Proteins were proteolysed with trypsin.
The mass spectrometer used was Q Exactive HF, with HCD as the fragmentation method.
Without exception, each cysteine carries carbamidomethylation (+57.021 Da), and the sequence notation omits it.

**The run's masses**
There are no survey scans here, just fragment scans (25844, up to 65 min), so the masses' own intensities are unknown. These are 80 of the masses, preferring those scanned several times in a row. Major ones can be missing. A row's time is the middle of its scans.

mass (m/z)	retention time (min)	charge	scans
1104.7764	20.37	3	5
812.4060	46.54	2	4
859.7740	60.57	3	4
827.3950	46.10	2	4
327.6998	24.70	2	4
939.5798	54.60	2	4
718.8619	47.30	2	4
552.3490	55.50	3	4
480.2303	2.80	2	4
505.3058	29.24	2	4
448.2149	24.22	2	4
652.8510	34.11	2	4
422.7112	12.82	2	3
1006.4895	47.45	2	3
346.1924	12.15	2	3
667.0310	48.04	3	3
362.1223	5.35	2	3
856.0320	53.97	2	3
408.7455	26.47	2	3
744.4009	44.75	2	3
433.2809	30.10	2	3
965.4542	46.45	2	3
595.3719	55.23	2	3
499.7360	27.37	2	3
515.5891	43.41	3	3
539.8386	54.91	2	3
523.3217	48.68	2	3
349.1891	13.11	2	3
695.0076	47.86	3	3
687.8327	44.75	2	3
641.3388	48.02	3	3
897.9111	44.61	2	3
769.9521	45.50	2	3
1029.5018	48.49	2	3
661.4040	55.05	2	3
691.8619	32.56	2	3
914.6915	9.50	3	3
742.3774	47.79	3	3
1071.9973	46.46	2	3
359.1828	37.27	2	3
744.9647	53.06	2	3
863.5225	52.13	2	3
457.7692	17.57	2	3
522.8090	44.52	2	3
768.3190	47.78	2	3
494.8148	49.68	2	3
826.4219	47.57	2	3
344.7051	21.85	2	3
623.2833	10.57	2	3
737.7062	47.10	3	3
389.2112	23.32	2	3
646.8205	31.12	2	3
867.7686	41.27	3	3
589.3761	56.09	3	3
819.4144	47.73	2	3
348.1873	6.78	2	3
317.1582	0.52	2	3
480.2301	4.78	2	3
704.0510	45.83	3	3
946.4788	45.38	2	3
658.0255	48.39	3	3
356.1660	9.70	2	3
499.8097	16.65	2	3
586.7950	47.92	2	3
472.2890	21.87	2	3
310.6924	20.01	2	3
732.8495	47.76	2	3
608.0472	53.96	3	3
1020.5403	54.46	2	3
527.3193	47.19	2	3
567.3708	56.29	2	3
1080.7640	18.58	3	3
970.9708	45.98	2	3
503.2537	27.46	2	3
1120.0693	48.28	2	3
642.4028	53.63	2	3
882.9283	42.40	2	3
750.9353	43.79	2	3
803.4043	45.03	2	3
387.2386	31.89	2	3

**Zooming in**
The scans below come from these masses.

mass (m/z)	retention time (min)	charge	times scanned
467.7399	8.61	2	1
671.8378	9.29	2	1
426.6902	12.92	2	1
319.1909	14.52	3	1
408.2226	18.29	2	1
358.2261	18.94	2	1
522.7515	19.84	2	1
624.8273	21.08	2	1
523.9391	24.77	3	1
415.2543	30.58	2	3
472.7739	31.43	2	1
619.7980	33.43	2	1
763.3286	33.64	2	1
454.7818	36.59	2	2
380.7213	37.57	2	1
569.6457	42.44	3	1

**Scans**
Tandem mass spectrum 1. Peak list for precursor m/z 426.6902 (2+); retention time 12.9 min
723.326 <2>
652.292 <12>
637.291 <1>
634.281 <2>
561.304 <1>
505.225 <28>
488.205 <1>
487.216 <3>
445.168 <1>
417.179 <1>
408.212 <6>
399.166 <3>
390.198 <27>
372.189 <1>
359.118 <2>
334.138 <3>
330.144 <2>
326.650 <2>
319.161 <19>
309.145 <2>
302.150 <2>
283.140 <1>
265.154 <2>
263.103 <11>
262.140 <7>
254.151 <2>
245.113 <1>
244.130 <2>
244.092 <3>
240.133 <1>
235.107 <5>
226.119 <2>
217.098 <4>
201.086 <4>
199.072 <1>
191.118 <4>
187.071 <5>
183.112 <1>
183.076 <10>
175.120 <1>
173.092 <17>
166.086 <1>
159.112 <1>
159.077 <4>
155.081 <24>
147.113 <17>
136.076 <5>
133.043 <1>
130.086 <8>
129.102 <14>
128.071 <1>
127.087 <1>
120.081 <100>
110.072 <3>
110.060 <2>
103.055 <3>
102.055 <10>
Peptide: EAFDAGDK
Confidence: firm
Fragment matches: 102.055: a1; 120.081: immonium F; 129.102: y1-H2O; 130.086: y1-NH3; 147.113: y1; 159.077: internal DA-CO; 173.092: a2; 183.076: b2-H2O; 187.071: internal DA; 201.086: b2; 235.107: internal FD-CO; 244.092: internal DAG; 244.130: y2-H2O; 245.113: y2-NH3; 262.140: y2; 263.103: internal FD; 319.161: y3; 326.650: y6²⁺; 330.144: b3-H2O; 334.138: internal AFD; 359.118: internal DAGD; 372.189: y4-H2O; 390.198: y4; 445.168: b4-H2O; 487.216: y5-H2O; 505.225: y5; 634.281: y6-H2O; 652.292: y6; 723.326: y7

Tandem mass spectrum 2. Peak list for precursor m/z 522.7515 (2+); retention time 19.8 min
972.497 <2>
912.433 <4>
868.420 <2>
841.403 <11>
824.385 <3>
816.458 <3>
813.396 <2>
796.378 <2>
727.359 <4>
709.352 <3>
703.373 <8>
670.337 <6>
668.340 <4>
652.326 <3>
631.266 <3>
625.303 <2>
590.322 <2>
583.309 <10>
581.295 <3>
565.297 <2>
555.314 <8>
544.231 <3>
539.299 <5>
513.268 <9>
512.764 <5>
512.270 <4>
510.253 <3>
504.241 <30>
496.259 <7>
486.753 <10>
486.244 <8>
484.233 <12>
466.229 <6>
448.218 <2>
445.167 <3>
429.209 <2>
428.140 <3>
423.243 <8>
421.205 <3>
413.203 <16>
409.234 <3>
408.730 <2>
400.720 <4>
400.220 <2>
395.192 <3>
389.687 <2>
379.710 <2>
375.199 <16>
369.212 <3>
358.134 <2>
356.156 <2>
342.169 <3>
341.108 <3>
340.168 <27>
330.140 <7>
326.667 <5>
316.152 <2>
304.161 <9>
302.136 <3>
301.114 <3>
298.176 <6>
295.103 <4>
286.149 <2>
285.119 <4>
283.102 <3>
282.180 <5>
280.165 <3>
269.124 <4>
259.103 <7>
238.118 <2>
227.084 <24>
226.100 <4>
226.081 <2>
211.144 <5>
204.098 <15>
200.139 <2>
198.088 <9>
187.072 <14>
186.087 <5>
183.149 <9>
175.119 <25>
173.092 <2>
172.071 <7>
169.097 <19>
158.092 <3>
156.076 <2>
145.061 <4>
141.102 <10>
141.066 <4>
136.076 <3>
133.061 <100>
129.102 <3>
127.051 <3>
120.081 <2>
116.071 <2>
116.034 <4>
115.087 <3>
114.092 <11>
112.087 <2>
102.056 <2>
Peptide: APLSDVSGNAN
Confidence: firm
Fragment matches: 116.034: y1-NH3; 133.061: y1; 141.102: a2; 169.097: b2; 186.087: y2-H2O; 187.072: y2-NH3; 204.098: y2; 259.103: internal SGN; 280.165: internal PLS-H2O; 282.180: b3; 298.176: internal PLS; 301.114: y3-NH3; 302.136: internal SDV; 316.152: internal LSD; 330.140: internal SGNA; 358.134: y4-NH3; 369.212: b4; 413.203: internal PLSD; 445.167: y5-NH3; 466.229: b5-H2O; 484.233: b5; 512.270: internal PLSDV; 544.231: y6-NH3; 555.314: a6; 565.297: b6-H2O; 583.309: b6; 652.326: b7-H2O; 670.337: b7; 709.352: b8-H2O; 727.359: b8; 824.385: b9-NH3; 841.403: b9; 912.433: b10

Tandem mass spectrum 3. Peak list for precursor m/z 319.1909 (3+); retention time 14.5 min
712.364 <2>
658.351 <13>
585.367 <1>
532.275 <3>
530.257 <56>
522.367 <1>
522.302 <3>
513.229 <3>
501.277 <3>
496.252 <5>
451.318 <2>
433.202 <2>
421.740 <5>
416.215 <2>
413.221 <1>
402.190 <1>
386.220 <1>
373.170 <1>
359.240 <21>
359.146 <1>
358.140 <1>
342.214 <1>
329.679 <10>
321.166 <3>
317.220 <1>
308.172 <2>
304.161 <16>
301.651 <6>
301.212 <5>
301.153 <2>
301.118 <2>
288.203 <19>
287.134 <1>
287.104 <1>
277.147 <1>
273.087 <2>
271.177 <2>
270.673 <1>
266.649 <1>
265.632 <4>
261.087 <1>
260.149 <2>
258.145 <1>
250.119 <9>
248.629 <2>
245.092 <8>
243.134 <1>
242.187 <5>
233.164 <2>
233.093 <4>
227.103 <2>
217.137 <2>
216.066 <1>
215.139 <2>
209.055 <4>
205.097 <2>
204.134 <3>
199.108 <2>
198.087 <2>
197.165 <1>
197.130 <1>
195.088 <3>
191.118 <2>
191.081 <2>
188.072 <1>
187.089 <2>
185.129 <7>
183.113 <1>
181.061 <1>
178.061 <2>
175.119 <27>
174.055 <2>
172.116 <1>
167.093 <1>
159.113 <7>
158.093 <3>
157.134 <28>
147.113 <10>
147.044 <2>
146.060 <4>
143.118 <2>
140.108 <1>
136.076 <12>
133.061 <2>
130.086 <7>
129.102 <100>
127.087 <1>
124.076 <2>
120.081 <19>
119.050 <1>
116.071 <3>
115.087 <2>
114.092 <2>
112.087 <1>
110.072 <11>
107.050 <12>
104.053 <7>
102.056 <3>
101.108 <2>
Peptide: IALKPEER
Confidence: firm
Fragment matches: 101.108: immonium K; 102.056: immonium E; 112.087: immonium R-NH3; 157.134: a2; 158.093: y1-NH3; 175.119: y1; 185.129: b2; 265.632: y4²⁺; 287.134: y2-NH3; 304.161: y2; 321.166: y5-NH3²⁺; 329.679: y5²⁺; 386.220: y6²⁺; 421.740: y7²⁺; 433.202: y3; 513.229: y4-NH3; 530.257: y4; 658.351: y5

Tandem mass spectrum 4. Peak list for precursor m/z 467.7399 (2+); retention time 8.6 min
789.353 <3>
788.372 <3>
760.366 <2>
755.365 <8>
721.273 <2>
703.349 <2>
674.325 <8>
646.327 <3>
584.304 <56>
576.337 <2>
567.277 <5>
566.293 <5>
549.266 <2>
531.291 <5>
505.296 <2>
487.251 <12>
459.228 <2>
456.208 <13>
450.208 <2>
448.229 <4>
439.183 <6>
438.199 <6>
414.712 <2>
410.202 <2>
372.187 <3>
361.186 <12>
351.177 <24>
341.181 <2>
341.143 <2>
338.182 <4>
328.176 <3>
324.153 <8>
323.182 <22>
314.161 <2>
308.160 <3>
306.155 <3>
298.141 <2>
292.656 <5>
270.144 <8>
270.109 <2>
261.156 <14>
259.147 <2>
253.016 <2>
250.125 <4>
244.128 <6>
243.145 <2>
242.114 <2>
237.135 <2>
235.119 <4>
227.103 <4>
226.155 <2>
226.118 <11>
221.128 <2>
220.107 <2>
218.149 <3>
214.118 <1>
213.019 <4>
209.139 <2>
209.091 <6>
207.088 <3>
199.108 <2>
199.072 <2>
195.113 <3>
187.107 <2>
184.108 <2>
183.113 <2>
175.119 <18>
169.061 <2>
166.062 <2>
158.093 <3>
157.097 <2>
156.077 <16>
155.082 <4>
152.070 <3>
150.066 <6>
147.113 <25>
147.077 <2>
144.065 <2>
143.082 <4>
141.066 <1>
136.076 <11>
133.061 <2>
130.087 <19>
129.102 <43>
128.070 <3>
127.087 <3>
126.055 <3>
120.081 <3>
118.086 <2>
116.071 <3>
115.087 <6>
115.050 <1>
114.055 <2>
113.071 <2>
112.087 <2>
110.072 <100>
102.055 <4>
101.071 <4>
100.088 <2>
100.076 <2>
Peptide: GGVHPPENK
Confidence: firm
Fragment matches: 102.055: immonium E; 110.072: immonium H; 115.050: b2; 129.102: y1-H2O; 130.087: y1-NH3; 147.113: y1; 157.097: internal GV; 195.113: internal PP; 199.108: internal PE-CO; 209.091: internal PE-H2O; 209.139: internal VH-CO; 214.118: b3; 227.103: internal PE; 235.119: internal HP; 237.135: internal VH; 243.145: y2-H2O; 244.128: y4²⁺; 261.156: y2; 292.656: y5²⁺; 323.182: a4; 324.153: internal PPE; 341.143: internal PEN; 351.177: b4; 361.186: y6²⁺; 372.187: y3-H2O; 438.199: internal PPEN; 448.229: b5; 459.228: prec-NH3²⁺; 487.251: y4; 566.293: y5-H2O; 567.277: y5-NH3; 584.304: y5; 646.327: a7; 674.325: b7; 703.349: y6-H2O; 788.372: b8

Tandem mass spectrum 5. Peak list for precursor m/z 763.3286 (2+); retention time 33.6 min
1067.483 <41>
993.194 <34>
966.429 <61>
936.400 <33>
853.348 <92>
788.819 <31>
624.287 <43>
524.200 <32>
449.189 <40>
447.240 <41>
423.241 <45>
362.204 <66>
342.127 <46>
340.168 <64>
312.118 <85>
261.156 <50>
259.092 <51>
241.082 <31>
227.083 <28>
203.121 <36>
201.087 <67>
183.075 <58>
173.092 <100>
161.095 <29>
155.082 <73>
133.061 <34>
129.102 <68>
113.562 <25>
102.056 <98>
Peptide: EAEETLNDMMTNK
Confidence: firm
Fragment matches: 102.056: a1; 129.102: y1-H2O; 173.092: a2; 183.075: b2-H2O; 201.087: b2; 241.082: internal EE-H2O; 259.092: internal EE; 261.156: y2; 312.118: b3-H2O; 362.204: y3; 624.287: y5; 853.348: y7; 966.429: y8; 1067.483: y9

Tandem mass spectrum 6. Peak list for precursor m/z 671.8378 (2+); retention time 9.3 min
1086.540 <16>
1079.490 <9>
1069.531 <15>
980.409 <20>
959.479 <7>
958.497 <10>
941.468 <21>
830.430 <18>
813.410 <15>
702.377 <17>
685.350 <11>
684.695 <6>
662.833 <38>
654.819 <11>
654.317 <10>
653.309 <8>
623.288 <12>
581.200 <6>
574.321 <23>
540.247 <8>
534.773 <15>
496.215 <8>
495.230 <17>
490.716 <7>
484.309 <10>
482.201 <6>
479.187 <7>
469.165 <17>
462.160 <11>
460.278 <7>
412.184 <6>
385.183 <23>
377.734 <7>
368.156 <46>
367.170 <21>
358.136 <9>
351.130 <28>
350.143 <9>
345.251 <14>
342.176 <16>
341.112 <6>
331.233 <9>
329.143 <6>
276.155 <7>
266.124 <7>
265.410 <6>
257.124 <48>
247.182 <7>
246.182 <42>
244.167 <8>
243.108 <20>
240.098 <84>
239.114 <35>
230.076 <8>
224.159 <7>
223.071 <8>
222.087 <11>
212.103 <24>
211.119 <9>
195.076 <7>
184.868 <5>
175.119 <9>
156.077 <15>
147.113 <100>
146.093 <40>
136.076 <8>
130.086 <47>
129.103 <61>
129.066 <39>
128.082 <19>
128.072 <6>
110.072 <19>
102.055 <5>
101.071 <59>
Peptide: QQQQQQNDVVK
Confidence: firm
Fragment matches: 101.071: a1; 129.103: y1-H2O; 130.086: y1-NH3; 147.113: y1; 230.076: internal ND; 239.114: b2-H2O; 240.098: b2-NH3; 243.108: internal QN; 246.182: y2; 257.124: b2; 329.143: internal NDV; 345.251: y3; 358.136: internal QND; 367.170: b3-H2O; 368.156: b3-NH3; 385.183: b3; 460.278: y4; 495.230: b4-H2O; 496.215: b4-NH3; 534.773: y9-H2O²⁺; 574.321: y5; 623.288: b5-H2O; 662.833: prec-H2O²⁺; 685.350: y6-NH3; 702.377: y6; 813.410: y7-NH3; 830.430: y7; 941.468: y8-NH3; 958.497: y8; 980.409: b8-H2O; 1069.531: y9-NH3; 1079.490: b9-H2O; 1086.540: y9

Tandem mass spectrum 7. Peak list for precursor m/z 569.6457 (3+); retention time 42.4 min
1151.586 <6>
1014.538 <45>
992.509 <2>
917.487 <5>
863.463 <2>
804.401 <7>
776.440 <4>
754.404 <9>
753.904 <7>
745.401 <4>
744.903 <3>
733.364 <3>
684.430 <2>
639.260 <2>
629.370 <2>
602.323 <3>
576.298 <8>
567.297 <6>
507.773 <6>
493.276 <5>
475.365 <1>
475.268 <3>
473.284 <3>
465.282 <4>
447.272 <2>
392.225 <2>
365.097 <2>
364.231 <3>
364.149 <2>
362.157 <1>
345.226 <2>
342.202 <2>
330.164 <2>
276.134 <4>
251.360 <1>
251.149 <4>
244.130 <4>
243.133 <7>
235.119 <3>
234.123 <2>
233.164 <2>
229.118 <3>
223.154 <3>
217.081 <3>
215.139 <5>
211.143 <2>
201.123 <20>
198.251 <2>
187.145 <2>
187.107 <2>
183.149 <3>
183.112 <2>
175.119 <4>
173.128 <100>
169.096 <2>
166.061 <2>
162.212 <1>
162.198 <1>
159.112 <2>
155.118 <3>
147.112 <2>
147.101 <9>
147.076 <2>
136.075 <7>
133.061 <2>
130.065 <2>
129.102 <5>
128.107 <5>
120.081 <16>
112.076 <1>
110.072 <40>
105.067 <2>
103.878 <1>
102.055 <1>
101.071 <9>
Peptide: TVELIHPIAMEQGLR
Confidence: firm
Fragment matches: 101.071: immonium Q; 102.055: immonium E; 110.072: immonium H; 173.128: a2; 175.119: y1; 183.112: b2-H2O; 183.149: internal PI-CO; 201.123: b2; 211.143: internal PI; 215.139: internal EL-CO; 223.154: internal IH-CO; 229.118: internal VE; 235.119: internal HP; 243.133: internal EL; 251.149: internal IH; 330.164: b3; 342.202: internal VEL; 345.226: y3; 364.231: internal LIH; 473.284: y4; 493.276: internal ELIH; 507.773: y9²⁺; 567.297: y10-H2O²⁺; 576.298: y10²⁺; 602.323: y5; 733.364: y6; 744.903: y13-H2O²⁺; 745.401: y13-NH3²⁺; 753.904: y13²⁺; 754.404: y13²⁺+i; 804.401: y7; 917.487: y8; 1014.538: y9; 1151.586: y10

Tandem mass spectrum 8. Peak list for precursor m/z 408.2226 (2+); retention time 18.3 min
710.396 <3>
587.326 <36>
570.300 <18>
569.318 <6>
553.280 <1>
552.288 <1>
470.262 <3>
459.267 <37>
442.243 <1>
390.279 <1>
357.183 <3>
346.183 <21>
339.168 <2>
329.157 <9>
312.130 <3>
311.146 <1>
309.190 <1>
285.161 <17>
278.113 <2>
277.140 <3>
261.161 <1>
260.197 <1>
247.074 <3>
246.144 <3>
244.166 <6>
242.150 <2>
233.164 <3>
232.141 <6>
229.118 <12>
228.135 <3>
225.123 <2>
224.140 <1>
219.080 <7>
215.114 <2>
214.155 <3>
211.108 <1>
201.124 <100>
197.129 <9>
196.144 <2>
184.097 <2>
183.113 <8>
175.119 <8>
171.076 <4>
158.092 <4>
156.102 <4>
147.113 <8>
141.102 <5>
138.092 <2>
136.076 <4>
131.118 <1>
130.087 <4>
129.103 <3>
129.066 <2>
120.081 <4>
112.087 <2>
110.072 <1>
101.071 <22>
Peptide: DLQINGR
Confidence: firm
Fragment matches: 101.071: immonium Q; 112.087: immonium R-NH3; 158.092: y1-NH3; 175.119: y1; 201.124: a2; 211.108: b2-H2O; 214.155: internal LQ-CO; 215.114: y2-NH3; 228.135: internal IN; 229.118: b2; 232.141: y2; 242.150: internal LQ; 329.157: y3-NH3; 339.168: b3-H2O; 346.183: y3; 442.243: y4-NH3; 459.267: y4; 470.262: b4; 570.300: y5-NH3; 587.326: y5

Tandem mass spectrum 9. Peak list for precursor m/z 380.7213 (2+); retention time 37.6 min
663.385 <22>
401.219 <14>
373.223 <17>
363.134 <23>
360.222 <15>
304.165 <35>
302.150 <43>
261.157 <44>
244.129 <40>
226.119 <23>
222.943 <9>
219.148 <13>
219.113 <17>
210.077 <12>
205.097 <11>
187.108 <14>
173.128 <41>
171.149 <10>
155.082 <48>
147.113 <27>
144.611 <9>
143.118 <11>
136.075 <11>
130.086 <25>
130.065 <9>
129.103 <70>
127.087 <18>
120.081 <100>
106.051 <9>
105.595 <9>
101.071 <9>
Peptide: PGFVVNK
Confidence: firm
Fragment matches: 120.081: immonium F; 127.087: a2; 129.103: y1-H2O; 130.086: y1-NH3; 147.113: y1; 155.082: b2; 205.097: internal GF; 244.129: y2-NH3; 261.157: y2; 302.150: b3; 304.165: internal GFV; 360.222: y3; 373.223: a4; 401.219: b4; 663.385: y6

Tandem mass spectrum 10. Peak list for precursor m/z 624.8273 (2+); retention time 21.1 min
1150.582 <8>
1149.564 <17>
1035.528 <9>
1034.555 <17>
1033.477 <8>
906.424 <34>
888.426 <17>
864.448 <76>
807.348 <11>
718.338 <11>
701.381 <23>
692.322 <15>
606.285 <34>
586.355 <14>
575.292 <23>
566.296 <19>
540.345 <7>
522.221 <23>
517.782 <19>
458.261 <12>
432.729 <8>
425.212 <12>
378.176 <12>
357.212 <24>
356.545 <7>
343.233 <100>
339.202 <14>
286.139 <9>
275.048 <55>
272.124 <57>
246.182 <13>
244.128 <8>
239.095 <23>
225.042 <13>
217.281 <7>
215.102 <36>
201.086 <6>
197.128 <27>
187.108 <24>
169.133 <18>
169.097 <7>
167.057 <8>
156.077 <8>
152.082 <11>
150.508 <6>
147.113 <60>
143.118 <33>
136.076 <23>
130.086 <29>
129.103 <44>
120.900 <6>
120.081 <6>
Peptide: VDGIYDKDPVK
Confidence: firm
Fragment matches: 129.103: y1-H2O; 130.086: y1-NH3; 136.076: immonium Y; 147.113: y1; 169.133: internal PV-CO; 187.108: a2; 197.128: internal PV; 215.102: b2; 244.128: a3; 246.182: y2; 272.124: b3; 286.139: internal DGI; 343.233: y3; 432.729: y7²⁺; 458.261: y4; 517.782: y9²⁺; 522.221: internal YDKD; 575.292: y10²⁺; 586.355: y5; 701.381: y6; 864.448: y7; 906.424: b8; 1034.555: y9

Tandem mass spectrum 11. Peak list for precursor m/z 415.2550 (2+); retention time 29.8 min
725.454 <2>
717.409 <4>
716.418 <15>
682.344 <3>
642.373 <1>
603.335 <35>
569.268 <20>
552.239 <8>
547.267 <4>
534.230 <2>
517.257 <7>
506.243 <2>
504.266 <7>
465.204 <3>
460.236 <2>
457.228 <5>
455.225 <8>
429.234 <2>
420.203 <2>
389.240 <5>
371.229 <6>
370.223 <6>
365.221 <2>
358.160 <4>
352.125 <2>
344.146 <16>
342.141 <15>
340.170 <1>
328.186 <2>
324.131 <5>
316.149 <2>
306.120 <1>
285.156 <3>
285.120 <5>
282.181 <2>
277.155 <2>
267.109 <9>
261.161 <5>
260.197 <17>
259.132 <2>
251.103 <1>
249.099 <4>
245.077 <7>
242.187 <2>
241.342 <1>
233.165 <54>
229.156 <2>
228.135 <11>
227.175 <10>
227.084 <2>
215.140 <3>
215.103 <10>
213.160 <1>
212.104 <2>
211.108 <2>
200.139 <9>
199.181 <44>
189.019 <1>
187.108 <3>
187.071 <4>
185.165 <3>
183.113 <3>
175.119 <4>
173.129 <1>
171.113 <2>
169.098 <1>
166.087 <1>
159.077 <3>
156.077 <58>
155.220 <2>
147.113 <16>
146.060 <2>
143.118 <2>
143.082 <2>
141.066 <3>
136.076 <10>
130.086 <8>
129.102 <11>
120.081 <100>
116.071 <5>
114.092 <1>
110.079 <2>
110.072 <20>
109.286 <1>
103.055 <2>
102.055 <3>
Peptide: IIVDELK
Confidence: good
Fragment matches: 102.055: immonium E; 129.102: y1-H2O; 130.086: y1-NH3; 147.113: y1; 199.181: a2; 227.175: b2; 242.187: y2-H2O; 260.197: y2; 328.186: internal IVD; 344.146: internal VDE; 358.160: internal DEL; 371.229: y3-H2O; 389.240: y3; 457.228: internal IVDE; 504.266: y4; 603.335: y5; 716.418: y6

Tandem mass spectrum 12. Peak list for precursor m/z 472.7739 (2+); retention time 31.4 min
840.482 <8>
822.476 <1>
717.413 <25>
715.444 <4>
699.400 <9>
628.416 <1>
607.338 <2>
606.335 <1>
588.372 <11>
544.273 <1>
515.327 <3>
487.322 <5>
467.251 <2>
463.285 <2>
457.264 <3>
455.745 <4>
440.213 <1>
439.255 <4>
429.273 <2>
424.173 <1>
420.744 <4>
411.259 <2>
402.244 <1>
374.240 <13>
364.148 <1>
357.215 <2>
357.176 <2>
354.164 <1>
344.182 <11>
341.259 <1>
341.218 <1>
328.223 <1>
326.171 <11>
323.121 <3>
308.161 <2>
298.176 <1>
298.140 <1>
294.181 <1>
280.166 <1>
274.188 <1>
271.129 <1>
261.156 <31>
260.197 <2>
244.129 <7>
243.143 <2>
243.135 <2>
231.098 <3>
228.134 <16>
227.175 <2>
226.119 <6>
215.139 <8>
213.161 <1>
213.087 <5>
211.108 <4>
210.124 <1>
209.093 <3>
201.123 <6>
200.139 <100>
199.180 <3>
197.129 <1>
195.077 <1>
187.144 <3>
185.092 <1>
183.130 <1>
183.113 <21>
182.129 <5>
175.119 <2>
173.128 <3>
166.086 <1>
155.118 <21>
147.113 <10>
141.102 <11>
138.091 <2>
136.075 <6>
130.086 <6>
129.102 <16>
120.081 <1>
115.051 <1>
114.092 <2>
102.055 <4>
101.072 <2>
Peptide: NLETIINK
Confidence: firm
Fragment matches: 102.055: immonium E; 129.102: y1-H2O; 130.086: y1-NH3; 147.113: y1; 187.144: internal TI-CO; 197.129: internal TI-H2O; 199.180: internal II-CO; 200.139: a2; 210.124: b2-H2O; 211.108: b2-NH3; 213.087: internal ET-H2O; 215.139: internal TI; 227.175: internal II; 228.134: b2; 231.098: internal ET; 243.135: internal LE; 243.143: y2-H2O; 244.129: y2-NH3; 261.156: y2; 326.171: internal LET-H2O; 328.223: internal TII; 341.218: internal IIN; 344.182: internal LET; 357.176: b3; 357.215: y3-NH3; 374.240: y3; 440.213: b4-H2O; 457.264: internal LETI; 487.322: y4; 588.372: y5; 699.400: y6-H2O; 717.413: y6

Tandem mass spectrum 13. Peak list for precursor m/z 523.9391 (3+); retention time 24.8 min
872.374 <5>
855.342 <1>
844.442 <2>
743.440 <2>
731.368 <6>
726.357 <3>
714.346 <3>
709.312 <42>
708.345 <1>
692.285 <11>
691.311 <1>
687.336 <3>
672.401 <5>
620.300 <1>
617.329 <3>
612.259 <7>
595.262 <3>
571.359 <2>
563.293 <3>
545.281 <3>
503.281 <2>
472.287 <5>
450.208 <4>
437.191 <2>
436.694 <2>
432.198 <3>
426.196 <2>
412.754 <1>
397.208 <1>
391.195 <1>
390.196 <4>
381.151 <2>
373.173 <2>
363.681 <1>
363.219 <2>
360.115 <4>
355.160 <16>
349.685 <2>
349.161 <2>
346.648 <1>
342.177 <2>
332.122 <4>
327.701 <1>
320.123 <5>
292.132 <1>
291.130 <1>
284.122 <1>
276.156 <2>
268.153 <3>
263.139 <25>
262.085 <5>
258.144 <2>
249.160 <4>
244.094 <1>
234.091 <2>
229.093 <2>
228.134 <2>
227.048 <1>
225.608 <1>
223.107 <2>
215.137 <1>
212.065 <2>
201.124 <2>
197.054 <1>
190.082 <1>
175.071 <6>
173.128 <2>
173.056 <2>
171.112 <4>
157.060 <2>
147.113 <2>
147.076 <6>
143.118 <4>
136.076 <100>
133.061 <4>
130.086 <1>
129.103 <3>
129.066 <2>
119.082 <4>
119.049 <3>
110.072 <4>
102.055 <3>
Peptide: PNHTIYINNLNEK
Confidence: firm
Fragment matches: 102.055: immonium E; 110.072: immonium H; 129.103: y1-H2O; 130.086: y1-NH3; 136.076: immonium Y; 147.113: y1; 225.608: b4²⁺; 258.144: y2-H2O; 276.156: y2; 342.177: internal INN; 349.161: b3; 363.681: b6²⁺; 373.173: y3-NH3; 390.196: y3; 391.195: internal YIN; 432.198: b4-H2O; 450.208: b4; 503.281: y4; 545.281: b5-H2O; 563.293: b5; 617.329: y5; 708.345: b6-H2O; 714.346: y6-NH3; 726.357: b6; 731.368: y6; 844.442: y7

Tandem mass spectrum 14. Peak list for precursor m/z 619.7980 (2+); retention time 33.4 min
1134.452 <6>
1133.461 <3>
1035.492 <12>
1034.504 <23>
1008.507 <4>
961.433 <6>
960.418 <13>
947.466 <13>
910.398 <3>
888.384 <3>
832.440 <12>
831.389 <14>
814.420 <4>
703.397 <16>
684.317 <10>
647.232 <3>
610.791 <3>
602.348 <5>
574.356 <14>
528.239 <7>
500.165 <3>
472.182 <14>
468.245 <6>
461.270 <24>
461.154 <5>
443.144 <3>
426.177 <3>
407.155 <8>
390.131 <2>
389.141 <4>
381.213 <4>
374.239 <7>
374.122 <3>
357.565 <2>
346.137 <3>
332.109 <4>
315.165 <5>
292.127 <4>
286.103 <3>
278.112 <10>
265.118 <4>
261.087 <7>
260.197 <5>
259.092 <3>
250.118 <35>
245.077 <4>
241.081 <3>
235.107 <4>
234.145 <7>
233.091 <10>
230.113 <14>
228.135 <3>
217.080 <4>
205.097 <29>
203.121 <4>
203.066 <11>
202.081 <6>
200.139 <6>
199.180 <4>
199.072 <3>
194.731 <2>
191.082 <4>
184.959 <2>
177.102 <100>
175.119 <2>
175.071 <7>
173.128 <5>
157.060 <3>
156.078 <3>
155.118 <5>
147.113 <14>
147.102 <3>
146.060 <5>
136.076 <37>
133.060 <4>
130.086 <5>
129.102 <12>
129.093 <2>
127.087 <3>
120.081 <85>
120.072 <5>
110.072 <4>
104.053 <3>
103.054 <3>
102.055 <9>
Peptide: GFSDEEISNLK
Confidence: firm
Fragment matches: 102.055: immonium E; 120.081: immonium F; 129.102: y1-H2O; 130.086: y1-NH3; 147.113: y1; 175.071: internal SD-CO; 177.102: a2; 200.139: internal NL-CO; 202.081: internal SN; 203.066: internal SD; 205.097: b2; 217.080: internal DE-CO; 228.135: internal NL; 235.107: internal FS; 241.081: internal EE-H2O; 245.077: internal DE; 259.092: internal EE; 260.197: y2; 292.127: b3; 315.165: internal ISN; 332.109: internal SDE; 374.122: internal DEE; 374.239: y3; 389.141: b4-H2O; 407.155: b4; 461.154: internal SDEE; 461.270: y4; 574.356: y5; 610.791: prec-H2O²⁺; 647.232: b6-H2O; 703.397: y6; 832.440: y7; 947.466: y8; 1034.504: y9
Another precursor seems to contribute: NYEFSESFSK/2 at m/z 619.27, with 234.145: y2; 278.112: b2; 381.213: y3; 468.245: y4; 684.317: y6; 831.389: y7

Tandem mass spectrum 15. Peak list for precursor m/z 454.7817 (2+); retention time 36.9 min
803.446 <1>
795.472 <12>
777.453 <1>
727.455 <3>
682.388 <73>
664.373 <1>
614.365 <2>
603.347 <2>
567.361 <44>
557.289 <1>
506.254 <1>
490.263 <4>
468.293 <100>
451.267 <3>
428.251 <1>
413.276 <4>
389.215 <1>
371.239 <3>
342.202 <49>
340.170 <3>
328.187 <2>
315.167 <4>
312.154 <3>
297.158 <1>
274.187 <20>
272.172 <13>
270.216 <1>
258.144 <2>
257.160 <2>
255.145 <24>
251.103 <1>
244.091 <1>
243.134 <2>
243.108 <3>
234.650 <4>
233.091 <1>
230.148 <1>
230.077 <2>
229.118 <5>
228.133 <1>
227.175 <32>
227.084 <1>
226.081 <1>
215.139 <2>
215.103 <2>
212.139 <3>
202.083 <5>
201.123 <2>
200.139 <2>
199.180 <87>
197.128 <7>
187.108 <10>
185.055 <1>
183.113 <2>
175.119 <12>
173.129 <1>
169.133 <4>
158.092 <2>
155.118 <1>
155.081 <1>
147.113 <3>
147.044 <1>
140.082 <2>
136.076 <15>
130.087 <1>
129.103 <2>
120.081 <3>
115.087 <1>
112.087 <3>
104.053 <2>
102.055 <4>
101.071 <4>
Peptide: LLDVPVPR
Confidence: firm
Fragment matches: 112.087: immonium R-NH3; 158.092: y1-NH3; 169.133: internal VP-CO; 175.119: y1; 187.108: internal DV-CO; 197.128: internal VP; 199.180: a2; 201.123: internal LD-CO; 215.103: internal DV; 227.175: b2; 229.118: internal LD; 234.650: y4²⁺; 255.145: y2-NH3; 272.172: y2; 312.154: internal DVP; 328.187: internal LDV; 342.202: b3; 371.239: y3; 451.267: y4-NH3; 468.293: y4; 567.361: y5; 664.373: y6-H2O; 682.388: y6; 795.472: y7

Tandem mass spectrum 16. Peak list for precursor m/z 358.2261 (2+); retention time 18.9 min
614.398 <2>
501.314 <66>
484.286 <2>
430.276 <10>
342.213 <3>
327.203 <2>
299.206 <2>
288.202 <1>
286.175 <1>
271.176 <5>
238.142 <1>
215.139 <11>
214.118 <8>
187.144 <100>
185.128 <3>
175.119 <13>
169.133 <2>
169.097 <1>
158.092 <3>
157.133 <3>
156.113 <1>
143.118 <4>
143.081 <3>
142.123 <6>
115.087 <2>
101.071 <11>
Peptide: TIAAAIR
Confidence: firm
Fragment matches: 115.087: internal AA-CO; 143.081: internal AA; 157.133: internal IA-CO; 158.092: y1-NH3; 175.119: y1; 185.128: internal IA; 187.144: a2; 214.118: internal AAA; 215.139: b2; 271.176: y2-NH3; 286.175: b3; 288.202: y2; 327.203: internal IAAA; 342.213: y3-NH3; 430.276: y4; 484.286: y5-NH3; 501.314: y5; 614.398: y6

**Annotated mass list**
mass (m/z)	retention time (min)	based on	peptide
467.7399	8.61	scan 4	GGVHPPENK
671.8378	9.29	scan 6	QQQQQQNDVVK
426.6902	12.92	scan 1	EAFDAGDK
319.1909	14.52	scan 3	IALKPEER
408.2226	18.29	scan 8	DLQINGR
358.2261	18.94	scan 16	TIAAAIR
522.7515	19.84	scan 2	APLSDVSGNAN
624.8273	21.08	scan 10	VDGIYDKDPVK
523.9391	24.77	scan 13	PNHTIYINNLNEK
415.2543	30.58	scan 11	IIVDELK
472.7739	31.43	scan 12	NLETIINK
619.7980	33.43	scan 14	GFSDEEISNLK
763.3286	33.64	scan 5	EAEETLNDMMTNK
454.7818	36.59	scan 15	LLDVPVPR
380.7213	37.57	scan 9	PGFVVNK
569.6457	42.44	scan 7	TVELIHPIAMEQGLR